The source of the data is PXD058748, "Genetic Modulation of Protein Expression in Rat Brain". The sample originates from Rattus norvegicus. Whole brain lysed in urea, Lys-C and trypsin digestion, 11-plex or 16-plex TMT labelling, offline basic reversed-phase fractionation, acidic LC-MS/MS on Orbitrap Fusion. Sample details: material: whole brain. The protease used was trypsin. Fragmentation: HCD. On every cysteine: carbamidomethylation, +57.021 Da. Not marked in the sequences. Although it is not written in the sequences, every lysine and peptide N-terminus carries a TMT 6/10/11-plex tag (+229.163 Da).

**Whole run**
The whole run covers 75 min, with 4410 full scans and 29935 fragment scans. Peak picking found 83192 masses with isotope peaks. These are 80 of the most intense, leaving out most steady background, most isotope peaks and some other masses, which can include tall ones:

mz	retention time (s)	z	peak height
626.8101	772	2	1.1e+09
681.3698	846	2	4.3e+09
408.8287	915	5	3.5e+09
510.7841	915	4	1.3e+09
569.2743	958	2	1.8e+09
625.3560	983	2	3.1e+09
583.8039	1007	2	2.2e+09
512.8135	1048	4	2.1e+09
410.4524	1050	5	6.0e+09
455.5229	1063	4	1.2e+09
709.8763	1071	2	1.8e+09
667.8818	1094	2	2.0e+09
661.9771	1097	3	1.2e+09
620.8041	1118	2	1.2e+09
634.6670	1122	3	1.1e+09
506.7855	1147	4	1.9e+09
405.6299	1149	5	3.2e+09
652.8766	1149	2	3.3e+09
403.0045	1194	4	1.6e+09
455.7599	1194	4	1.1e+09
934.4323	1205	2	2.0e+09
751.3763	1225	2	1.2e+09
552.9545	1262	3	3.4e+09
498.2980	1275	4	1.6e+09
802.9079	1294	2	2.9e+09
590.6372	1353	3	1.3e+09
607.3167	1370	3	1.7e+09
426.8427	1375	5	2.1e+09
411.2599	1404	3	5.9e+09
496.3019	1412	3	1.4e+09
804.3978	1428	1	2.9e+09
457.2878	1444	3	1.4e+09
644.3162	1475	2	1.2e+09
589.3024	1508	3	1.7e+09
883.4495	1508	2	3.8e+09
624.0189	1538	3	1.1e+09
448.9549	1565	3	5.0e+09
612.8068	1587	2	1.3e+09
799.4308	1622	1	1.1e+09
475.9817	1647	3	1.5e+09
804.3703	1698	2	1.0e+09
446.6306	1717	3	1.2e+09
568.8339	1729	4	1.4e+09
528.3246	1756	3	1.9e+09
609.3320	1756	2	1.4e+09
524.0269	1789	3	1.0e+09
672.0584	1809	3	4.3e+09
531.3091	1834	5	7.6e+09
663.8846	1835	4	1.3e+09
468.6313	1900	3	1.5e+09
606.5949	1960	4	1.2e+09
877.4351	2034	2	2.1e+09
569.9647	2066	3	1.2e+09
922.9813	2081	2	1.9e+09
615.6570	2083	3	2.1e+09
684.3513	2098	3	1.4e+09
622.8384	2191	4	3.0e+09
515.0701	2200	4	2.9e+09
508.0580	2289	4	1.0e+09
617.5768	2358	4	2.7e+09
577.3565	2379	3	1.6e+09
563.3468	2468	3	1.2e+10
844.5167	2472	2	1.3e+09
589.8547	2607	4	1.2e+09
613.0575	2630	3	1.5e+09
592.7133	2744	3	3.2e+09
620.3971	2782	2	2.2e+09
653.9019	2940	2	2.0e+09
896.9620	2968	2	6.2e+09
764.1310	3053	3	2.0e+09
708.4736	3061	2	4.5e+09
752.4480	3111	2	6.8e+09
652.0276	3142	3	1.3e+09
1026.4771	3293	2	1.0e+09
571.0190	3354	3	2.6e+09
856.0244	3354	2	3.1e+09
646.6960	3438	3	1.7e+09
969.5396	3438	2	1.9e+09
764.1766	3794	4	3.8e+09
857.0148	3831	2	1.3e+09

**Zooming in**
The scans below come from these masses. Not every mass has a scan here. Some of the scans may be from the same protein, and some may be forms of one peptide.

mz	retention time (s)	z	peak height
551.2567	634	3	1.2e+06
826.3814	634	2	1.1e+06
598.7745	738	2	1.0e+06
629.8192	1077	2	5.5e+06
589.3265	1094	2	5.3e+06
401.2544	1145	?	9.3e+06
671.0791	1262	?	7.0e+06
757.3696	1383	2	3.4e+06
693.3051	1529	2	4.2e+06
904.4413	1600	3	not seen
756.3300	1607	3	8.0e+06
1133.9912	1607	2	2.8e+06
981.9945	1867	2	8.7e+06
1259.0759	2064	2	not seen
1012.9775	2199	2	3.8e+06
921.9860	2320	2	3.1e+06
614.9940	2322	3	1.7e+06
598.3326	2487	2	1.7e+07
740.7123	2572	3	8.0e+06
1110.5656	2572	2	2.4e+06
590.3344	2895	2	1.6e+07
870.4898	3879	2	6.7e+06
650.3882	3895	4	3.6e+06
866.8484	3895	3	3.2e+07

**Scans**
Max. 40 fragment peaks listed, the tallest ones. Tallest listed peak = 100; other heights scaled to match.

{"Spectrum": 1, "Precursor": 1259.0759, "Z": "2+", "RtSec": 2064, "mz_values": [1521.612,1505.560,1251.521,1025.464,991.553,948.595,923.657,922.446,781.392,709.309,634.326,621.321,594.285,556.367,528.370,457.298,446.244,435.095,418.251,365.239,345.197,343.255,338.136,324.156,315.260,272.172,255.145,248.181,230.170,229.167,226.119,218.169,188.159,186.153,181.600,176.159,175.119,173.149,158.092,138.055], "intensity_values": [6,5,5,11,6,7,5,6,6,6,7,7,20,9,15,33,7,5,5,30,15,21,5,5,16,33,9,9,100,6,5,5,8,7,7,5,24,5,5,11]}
Top hit: DTTSFEDVSPQGISDDSSTGSR (90%)
Protein: Coiled coil domain containing 88A (Ccdc88a, A0ABK0LW68)
Matched peaks:
* 158.092 = y1-NH3
* 175.119 = y1
* 230.170 = tag ion
* 345.197 = b1
* 418.251 = a2
* 446.244 = b2
* 594.285 = y6
* 634.326 = b4
* 709.309 = y7
* 781.392 = b5
* 1025.464 = b7

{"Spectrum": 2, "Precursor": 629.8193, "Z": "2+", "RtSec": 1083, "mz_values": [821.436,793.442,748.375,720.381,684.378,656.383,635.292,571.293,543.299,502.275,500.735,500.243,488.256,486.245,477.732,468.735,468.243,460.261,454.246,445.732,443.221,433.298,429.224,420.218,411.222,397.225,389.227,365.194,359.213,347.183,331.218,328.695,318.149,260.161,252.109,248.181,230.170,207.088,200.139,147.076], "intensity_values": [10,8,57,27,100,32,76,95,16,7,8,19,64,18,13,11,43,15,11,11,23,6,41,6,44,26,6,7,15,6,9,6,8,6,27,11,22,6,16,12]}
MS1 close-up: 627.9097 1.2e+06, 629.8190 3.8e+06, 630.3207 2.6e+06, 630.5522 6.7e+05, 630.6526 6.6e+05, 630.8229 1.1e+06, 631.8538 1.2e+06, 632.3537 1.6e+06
Top hit: EEM[+15.9949]IHNLQ (99%)
Protein: 26S proteasome non-ATPase regulatory subunit 12 (Psmd12, Q5XIC6)
Matched peaks:
* 147.076 = y1
* 230.170 = tag ion
* 260.161 = y2
* 331.218 = a1
* 359.213 = b1
* 365.194 = int IHN
* 443.221 = b5^2
* 460.261 = a2
* 488.256 = b2
* 500.243 = b6^2
* 571.293 = b3-CH4SO
* 635.292 = b3
* 684.378 = b4-CH4SO
* 720.381 = a4
* 748.375 = b4
* 821.436 = b5-CH4SO

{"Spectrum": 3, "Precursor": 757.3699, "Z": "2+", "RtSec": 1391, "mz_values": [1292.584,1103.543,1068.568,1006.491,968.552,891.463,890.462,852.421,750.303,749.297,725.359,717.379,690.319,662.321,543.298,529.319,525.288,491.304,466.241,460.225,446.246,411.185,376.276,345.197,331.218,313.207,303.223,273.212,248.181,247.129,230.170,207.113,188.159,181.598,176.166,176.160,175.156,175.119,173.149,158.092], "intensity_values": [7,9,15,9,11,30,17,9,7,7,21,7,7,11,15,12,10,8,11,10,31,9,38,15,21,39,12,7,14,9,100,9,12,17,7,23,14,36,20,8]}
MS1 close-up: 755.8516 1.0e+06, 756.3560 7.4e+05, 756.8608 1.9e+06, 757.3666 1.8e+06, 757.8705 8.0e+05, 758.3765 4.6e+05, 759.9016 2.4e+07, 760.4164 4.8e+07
Top hit: TSEDSVGTFADR (90%)
Protein: Protein Shroom2 (Shroom2, Q7TP36)
Matched peaks:
* 158.092 = y1-NH3
* 175.119 = y1
* 230.170 = tag ion
* 303.223 = a1
* 331.218 = b1
* 662.321 = b4
* 852.421 = y8
* 1006.491 = b8

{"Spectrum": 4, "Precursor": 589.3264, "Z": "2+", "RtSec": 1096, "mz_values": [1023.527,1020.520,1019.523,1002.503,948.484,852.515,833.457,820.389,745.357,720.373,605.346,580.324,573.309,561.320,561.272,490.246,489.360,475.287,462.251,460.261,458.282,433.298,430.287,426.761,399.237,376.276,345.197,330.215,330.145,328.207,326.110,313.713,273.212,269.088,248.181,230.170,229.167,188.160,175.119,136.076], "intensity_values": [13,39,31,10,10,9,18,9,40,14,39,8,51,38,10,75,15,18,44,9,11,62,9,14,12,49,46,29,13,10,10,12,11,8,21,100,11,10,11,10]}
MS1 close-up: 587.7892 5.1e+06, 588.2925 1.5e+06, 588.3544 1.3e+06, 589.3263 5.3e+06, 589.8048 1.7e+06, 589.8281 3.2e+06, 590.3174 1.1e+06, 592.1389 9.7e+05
Top hit: EVDGDGK (90%)
Protein: Inhibin beta A chain (Inhba, P18331)
Matched peaks:
* 230.170 = tag ion
* 376.276 = y1
* 430.287 = a2
* 433.298 = y2
* 458.282 = b2
* 573.309 = b3
* 580.324 = p-H2O^2
* 605.346 = y4
* 720.373 = y5
* 745.357 = b5

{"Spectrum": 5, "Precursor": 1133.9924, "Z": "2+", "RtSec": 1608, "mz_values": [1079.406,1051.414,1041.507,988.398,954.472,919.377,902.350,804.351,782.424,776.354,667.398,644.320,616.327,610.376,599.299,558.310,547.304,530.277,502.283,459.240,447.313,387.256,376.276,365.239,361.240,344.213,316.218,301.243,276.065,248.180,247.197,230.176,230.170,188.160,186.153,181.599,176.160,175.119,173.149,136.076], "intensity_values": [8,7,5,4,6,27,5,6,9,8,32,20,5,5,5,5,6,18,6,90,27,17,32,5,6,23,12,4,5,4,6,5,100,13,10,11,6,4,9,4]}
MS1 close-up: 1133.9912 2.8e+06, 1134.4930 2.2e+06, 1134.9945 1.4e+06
Top hit: NDANCDCFSGDDGYAK (99%)
Protein: Teneurin transmembrane protein 4 (Tenm4, A0ABK0LJN5)
Matched peaks:
* 136.076 = Y immonium
* 230.170 = tag ion
* 276.065 = int CD
* 316.218 = a1
* 344.213 = b1
* 376.276 = y1
* 447.313 = y2
* 459.240 = b2
* 502.283 = a3
* 530.277 = b3
* 610.376 = y3
* 616.327 = a4
* 644.320 = b4
* 667.398 = y4
* 776.354 = a5
* 782.424 = y5
* 804.351 = b5
* 902.350 = b6-NH3
* 919.377 = b6
* 954.472 = y7
* 1041.507 = y8
* 1051.414 = a7
* 1079.406 = b7

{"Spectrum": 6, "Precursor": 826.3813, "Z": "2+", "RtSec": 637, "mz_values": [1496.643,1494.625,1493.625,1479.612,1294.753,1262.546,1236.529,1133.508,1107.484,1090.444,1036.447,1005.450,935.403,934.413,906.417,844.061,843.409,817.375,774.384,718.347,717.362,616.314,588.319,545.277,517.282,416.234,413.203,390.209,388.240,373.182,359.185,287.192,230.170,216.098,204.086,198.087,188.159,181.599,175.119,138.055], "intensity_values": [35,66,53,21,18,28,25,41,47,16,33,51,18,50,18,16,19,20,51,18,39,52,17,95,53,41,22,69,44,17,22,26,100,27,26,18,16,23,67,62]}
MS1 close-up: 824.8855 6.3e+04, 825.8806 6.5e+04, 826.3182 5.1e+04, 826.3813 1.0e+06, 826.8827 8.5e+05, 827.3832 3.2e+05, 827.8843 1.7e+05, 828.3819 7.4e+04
Top hit: GEEATGCAQESQR (99%)
Protein: CaM kinase-like vesicle-associated protein (Camkv, Q63092)
Matched peaks:
* 175.119 = y1
* 198.087 = int SQ-H2O
* 216.098 = int SQ
* 230.170 = tag ion
* 287.192 = b1
* 373.182 = y3-NH3
* 388.240 = a2
* 390.209 = y3
* 416.234 = b2
* 517.282 = a3
* 545.277 = b3
* 588.319 = a4
* 616.314 = b4
* 717.362 = b5
* 718.347 = y6
* 774.384 = b6
* 817.375 = p-H2O^2
* 906.417 = a7
* 934.413 = b7
* 935.403 = y8
* 1005.450 = b8
* 1036.447 = y9
* 1107.484 = y10
* 1133.508 = b9
* 1236.529 = y11
* 1262.546 = b10

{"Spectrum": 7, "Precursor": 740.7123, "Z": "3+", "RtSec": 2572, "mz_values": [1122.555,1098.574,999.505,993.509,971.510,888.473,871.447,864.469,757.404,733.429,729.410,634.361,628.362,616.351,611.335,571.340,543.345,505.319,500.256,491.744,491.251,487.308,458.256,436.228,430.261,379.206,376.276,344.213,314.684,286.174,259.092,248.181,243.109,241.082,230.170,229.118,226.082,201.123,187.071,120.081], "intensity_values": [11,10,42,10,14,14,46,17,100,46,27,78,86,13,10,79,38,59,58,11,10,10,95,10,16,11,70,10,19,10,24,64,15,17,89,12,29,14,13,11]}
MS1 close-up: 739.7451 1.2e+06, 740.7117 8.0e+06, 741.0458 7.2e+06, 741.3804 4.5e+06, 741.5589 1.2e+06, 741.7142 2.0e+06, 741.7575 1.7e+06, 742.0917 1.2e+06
Top hit: GGNLGENQVEEMVEEK (99%)
Protein: Caldesmon 1 (Cald1, A0A8I6GCL3)
Matched peaks:
* 187.071 = int GE
* 201.123 = int VE-CO
* 229.118 = int VE
* 230.170 = tag ion
* 241.082 = int EE-H2O
* 243.109 = int NQ
* 259.092 = int EE
* 344.213 = b2
* 376.276 = y1
* 430.261 = a3
* 458.256 = b3
* 487.308 = y2-H2O
* 505.319 = y2
* 543.345 = a4
* 571.340 = b4
* 611.335 = b5-NH3
* 616.351 = y3-H2O
* 628.362 = b5
* 634.361 = y3
* 729.410 = a6
* 733.429 = y4
* 757.404 = b6
* 864.469 = y5
* 871.447 = b7
* 971.510 = a8
* 993.509 = y6
* 999.505 = b8
* 1098.574 = b9
* 1122.555 = y7

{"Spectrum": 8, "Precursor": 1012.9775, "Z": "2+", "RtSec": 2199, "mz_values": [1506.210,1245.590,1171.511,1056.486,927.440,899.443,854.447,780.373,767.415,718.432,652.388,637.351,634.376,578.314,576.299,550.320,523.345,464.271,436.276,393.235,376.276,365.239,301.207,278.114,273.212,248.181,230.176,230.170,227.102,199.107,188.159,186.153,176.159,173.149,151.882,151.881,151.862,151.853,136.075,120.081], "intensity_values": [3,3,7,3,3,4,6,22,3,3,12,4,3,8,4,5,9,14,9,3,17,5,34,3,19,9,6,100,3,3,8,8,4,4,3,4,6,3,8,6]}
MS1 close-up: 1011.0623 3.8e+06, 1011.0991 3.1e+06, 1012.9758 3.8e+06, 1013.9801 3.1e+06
Top hit: AYNSDFEDSDEFK (99%)
Protein: BMP/retinoic acid-inducible neural-specific protein 3 (Brinp3, Q8K1M7)
Matched peaks:
* 120.081 = F immonium
* 136.075 = Y immonium
* 230.170 = tag ion
* 273.212 = a1
* 278.114 = int YN
* 301.207 = b1
* 376.276 = y1
* 436.276 = a2
* 464.271 = b2
* 523.345 = y2
* 550.320 = a3
* 578.314 = b3
* 634.376 = y3-H2O
* 652.388 = y3
* 767.415 = y4
* 780.373 = b5
* 854.447 = y5
* 899.443 = a6
* 927.440 = b6
* 1056.486 = b7
* 1171.511 = b8
* 1245.590 = y8

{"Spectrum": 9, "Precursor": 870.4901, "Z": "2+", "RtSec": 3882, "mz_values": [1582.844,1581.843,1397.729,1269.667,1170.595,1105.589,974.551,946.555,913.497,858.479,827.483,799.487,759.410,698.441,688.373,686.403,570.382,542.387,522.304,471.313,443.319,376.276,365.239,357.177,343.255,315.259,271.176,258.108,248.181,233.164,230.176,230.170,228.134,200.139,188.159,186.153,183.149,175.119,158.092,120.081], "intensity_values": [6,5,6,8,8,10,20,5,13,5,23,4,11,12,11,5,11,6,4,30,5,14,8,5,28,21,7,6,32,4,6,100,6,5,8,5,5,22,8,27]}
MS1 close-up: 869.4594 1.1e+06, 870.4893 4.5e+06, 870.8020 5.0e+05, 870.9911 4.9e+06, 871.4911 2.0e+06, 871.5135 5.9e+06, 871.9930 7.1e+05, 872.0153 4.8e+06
Top hit: LQVQEFMLSFLR (99%)
Protein: 1-phosphatidylinositol 4,5-bisphosphate phosphodiesterase gamma-1 (Plcg1, P10686)
Matched peaks:
* 120.081 = F immonium
* 158.092 = y1-NH3
* 175.119 = y1
* 200.139 = int QV-CO
* 228.134 = int QV
* 230.170 = tag ion
* 258.108 = int QE
* 271.176 = y2-NH3
* 315.259 = a1
* 343.255 = b1
* 357.177 = int VQE
* 443.319 = a2
* 471.313 = b2
* 522.304 = y4
* 542.387 = a3
* 570.382 = b3
* 698.441 = b4
* 799.487 = a5
* 827.483 = b5
* 913.497 = y7
* 946.555 = a6
* 974.551 = b6
* 1105.589 = b7
* 1170.595 = y9
* 1269.667 = y10
* 1397.729 = y11

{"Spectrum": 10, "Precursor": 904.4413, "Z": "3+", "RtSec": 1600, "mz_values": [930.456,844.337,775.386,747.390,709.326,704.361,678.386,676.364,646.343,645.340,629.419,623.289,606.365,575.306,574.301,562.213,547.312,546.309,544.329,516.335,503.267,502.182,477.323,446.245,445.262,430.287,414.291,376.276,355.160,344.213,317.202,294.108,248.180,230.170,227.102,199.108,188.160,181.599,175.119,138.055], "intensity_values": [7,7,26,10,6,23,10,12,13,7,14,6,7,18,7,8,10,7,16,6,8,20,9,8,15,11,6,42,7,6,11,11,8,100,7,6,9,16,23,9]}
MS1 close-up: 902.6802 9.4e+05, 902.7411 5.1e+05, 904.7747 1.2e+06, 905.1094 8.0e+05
Top hit: NTVCPEQSETLTGNSEEETK (90%)
Protein: Zinc finger protein 687 (Zfp687, D3ZT56)
Matched peaks:
* 230.170 = tag ion
* 344.213 = b1
* 355.160 = int PEQ
* 376.276 = y1
* 445.262 = b2
* 477.323 = y2
* 516.335 = a3
* 544.329 = b3
* 606.365 = y3
* 676.364 = a4
* 704.361 = b4
* 930.456 = b6

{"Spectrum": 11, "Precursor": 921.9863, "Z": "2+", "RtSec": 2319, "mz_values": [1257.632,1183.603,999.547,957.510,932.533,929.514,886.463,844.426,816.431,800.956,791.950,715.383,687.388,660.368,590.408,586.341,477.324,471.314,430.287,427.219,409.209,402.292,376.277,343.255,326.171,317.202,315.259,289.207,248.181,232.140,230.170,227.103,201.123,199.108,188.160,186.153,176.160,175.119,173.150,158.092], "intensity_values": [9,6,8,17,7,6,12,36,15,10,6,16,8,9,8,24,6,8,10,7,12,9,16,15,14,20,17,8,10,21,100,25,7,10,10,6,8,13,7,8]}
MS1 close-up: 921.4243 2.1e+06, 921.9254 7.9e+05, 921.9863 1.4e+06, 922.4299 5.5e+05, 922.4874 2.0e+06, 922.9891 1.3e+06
Top hit: LQDEELPEVTVEGR (99%)
Protein: endothelin-converting enzyme 1 (Ece2, A0A8I6ATJ1)
Matched peaks:
* 158.092 = y1-NH3
* 175.119 = y1
* 230.170 = tag ion
* 232.140 = y2
* 315.259 = a1
* 326.171 = int PEV
* 343.255 = b1
* 427.219 = int PEVT
* 471.314 = b2
* 586.341 = b3
* 660.368 = y6
* 687.388 = a4
* 715.383 = b4
* 816.431 = a5
* 844.426 = b5
* 886.463 = y8
* 929.514 = a6
* 957.510 = b6
* 999.547 = y9
* 1183.603 = b8
* 1257.632 = y11

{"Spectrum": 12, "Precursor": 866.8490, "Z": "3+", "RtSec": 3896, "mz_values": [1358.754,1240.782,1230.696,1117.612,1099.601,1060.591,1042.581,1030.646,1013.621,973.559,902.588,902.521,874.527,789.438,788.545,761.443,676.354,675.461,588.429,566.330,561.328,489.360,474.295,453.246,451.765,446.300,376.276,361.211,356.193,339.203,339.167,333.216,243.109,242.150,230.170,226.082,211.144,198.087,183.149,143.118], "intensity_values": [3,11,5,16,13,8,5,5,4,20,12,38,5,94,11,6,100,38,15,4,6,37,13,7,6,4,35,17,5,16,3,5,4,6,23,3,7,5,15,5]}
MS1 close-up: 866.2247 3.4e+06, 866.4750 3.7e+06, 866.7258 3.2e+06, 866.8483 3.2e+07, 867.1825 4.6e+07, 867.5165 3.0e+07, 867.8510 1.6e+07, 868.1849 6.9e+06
Top hit: MISDLIASGIQPLQNLSVLK (99%)
Protein: Maleylacetoacetate isomerase (Gstz1, P57113)
Matched peaks:
* 183.149 = int PL-CO
* 211.144 = int PL
* 230.170 = tag ion
* 242.150 = int IQ
* 243.109 = int QN
* 333.216 = a1
* 339.203 = int IQP
* 356.193 = int LQN
* 361.211 = b1
* 376.276 = y1
* 446.300 = a2
* 453.246 = int PLQN
* 474.295 = b2
* 489.360 = y2
* 561.328 = b3
* 566.330 = int PLQNL
* 588.429 = y3
* 675.461 = y4
* 676.354 = b4
* 761.443 = a5
* 788.545 = y5
* 789.438 = b5
* 874.527 = a6
* 902.521 = b6
* 902.588 = y6
* 973.559 = b7
* 1013.621 = y7-NH3
* 1030.646 = y7
* 1042.581 = b8-H2O
* 1060.591 = b8
* 1099.601 = b9-H2O
* 1117.612 = b9
* 1230.696 = b10
* 1240.782 = y9
* 1358.754 = b11

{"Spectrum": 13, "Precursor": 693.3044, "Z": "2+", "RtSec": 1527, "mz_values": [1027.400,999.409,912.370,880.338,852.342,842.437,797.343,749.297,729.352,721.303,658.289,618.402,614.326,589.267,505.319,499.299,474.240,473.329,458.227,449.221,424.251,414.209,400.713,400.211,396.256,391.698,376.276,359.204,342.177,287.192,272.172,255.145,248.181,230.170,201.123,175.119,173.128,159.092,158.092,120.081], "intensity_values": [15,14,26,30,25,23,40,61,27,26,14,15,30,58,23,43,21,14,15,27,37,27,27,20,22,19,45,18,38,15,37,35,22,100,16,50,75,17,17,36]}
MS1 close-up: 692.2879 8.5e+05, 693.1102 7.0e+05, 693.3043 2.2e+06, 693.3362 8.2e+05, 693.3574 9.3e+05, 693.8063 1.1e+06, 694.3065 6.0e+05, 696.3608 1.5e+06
Top hit: EDDCMFPSR (98%)
Protein: Protein O-glucosyltransferase 1 (Poglut1, G3V9D0)
Matched peaks:
* 120.081 = F immonium
* 158.092 = y1-NH3
* 175.119 = y1
* 230.170 = tag ion
* 342.177 = y3-NH3
* 359.204 = y3
* 474.240 = b2
* 589.267 = b3
* 721.303 = a4
* 749.297 = b4
* 797.343 = y6
* 852.342 = a5
* 880.338 = b5
* 912.370 = y7
* 999.409 = a6
* 1027.400 = b6

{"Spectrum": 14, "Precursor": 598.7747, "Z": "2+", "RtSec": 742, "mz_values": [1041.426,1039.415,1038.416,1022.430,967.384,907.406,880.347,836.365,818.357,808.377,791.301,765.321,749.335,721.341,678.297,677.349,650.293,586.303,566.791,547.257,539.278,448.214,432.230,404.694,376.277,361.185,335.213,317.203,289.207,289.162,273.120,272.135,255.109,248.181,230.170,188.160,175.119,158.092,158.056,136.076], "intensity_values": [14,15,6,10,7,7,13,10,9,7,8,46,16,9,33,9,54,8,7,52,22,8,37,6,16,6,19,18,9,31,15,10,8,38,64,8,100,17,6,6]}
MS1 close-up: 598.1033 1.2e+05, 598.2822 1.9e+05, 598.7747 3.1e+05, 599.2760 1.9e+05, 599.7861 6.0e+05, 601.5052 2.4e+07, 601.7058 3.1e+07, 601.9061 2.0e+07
Top hit: SDDMASADR (99%)
Protein: CaM kinase-like vesicle-associated protein (Camkv, Q63092)
Matched peaks:
* 158.092 = y1-NH3
* 175.119 = y1
* 230.170 = tag ion
* 272.135 = y2-H2O
* 273.120 = y2-NH3
* 289.207 = a1
* 317.203 = b1
* 361.185 = y3
* 432.230 = b2
* 448.214 = y4
* 547.257 = b3
* 650.293 = y6
* 678.297 = b4
* 721.341 = a5
* 749.335 = b5
* 765.321 = y7
* 808.377 = a6
* 818.357 = b6-H2O
* 836.365 = b6
* 880.347 = y8
* 907.406 = b7
* 1022.430 = b8

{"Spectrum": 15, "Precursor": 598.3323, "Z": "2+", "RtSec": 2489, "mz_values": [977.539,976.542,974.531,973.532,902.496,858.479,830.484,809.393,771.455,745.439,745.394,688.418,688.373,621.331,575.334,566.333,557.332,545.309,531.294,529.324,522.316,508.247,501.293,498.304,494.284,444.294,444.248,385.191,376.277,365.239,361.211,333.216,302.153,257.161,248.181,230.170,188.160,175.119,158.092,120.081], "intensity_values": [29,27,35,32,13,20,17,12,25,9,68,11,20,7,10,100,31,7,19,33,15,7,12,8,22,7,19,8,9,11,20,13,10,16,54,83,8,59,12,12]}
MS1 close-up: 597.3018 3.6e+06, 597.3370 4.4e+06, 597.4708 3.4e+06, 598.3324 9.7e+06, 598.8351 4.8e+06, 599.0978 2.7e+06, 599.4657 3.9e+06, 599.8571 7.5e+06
Top hit: MM[+15.9949]LMGLVR (98%)
Protein: Peroxiredoxin-like 2A (Prxl2a, Q6AXX6)
Matched peaks:
* 158.092 = y1-NH3
* 175.119 = y1
* 230.170 = tag ion
* 257.161 = y2-NH3
* 333.216 = a1
* 361.211 = b1
* 444.248 = b2-CH4SO
* 444.294 = y4
* 508.247 = b2
* 557.332 = b3-CH4SO
* 566.333 = p-CH4SO^2
* 575.334 = y5
* 621.331 = b3
* 688.373 = b4-CH4SO
* 688.418 = y6
* 745.394 = b5-CH4SO
* 771.455 = y7-CH4SO
* 809.393 = b5
* 858.479 = b6-CH4SO

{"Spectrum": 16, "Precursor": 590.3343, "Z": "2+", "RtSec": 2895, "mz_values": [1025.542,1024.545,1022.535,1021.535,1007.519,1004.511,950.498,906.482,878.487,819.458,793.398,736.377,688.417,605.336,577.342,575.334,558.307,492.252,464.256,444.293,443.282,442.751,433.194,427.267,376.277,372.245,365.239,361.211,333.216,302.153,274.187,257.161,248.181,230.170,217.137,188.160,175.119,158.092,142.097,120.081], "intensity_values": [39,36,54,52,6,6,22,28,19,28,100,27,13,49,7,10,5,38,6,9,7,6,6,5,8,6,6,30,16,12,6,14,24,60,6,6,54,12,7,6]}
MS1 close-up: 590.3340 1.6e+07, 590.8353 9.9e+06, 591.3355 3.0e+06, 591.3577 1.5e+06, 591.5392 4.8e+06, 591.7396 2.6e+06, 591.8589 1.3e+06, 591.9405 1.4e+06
Compared with scan 15, this peptide measures about 16.00 Da lighter. Shared peaks include that scan's b1, y1, y4, y5 and y6. Shifted by that mass: that scan's b2 to 492.252, b3 to 605.336, b5 to 793.398.
Top hit: MMLMGLVR (99%)
Protein: Peroxiredoxin-like 2A (Prxl2a, Q6AXX6)
Matched peaks:
* 158.092 = y1-NH3
* 175.119 = y1
* 230.170 = tag ion
* 257.161 = y2-NH3
* 274.187 = y2
* 302.153 = int LMG
* 333.216 = a1
* 361.211 = b1
* 427.267 = y4-NH3
* 433.194 = int MLMG
* 444.293 = y4
* 464.256 = a2
* 492.252 = b2
* 558.307 = y5-NH3
* 575.334 = y5
* 577.342 = a3
* 605.336 = b3
* 688.417 = y6
* 736.377 = b4
* 793.398 = b5
* 819.458 = y7
* 878.487 = a6
* 906.482 = b6

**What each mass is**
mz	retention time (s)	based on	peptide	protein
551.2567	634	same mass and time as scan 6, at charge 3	GEEATGCAQESQR	Camkv
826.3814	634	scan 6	GEEATGCAQESQR	Camkv
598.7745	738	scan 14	SDDMASADR	Camkv
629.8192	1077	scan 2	EEM[+15.9949]IHNLQ	Psmd12
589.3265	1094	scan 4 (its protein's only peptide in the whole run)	EVDGDGK	Inhba (rests on one peptide)
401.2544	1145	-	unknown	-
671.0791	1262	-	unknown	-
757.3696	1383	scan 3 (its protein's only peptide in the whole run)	TSEDSVGTFADR	Shroom2 (rests on one peptide)
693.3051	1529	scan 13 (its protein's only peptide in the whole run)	EDDCMFPSR	Poglut1 (rests on one peptide)
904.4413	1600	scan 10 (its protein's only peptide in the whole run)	NTVCPEQSETLTGNSEEETK	Zfp687 (rests on one peptide)
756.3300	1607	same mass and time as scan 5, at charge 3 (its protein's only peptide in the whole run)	NDANCDCFSGDDGYAK	Tenm4 (rests on one peptide)
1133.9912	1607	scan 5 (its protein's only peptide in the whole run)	NDANCDCFSGDDGYAK	Tenm4 (rests on one peptide)
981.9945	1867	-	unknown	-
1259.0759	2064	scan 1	DTTSFEDVSPQGISDDSSTGSR	Ccdc88a
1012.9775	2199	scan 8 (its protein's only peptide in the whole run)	AYNSDFEDSDEFK	Brinp3 (rests on one peptide)
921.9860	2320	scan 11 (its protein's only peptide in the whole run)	LQDEELPEVTVEGR	Ece2 (rests on one peptide)
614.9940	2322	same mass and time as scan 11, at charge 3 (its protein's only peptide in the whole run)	LQDEELPEVTVEGR	Ece2 (rests on one peptide)
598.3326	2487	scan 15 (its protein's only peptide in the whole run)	MM[+15.9949]LMGLVR	Prxl2a (rests on one peptide)
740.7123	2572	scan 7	GGNLGENQVEEMVEEK	Cald1
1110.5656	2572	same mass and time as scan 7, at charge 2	GGNLGENQVEEMVEEK	Cald1
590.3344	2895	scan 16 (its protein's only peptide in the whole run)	MMLMGLVR	Prxl2a (rests on one peptide)
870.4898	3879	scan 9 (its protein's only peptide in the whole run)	LQVQEFMLSFLR	Plcg1 (rests on one peptide)
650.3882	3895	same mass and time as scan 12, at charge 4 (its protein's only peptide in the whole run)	MISDLIASGIQPLQNLSVLK	Gstz1 (rests on one peptide)
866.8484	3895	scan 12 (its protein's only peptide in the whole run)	MISDLIASGIQPLQNLSVLK	Gstz1 (rests on one peptide)

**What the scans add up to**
- Scans 6 and 14: 2 peptides of CaM kinase-like vesicle-associated protein (Camkv, Q63092). These scans cover residues 379-387 and 488-500 of its 504 residues.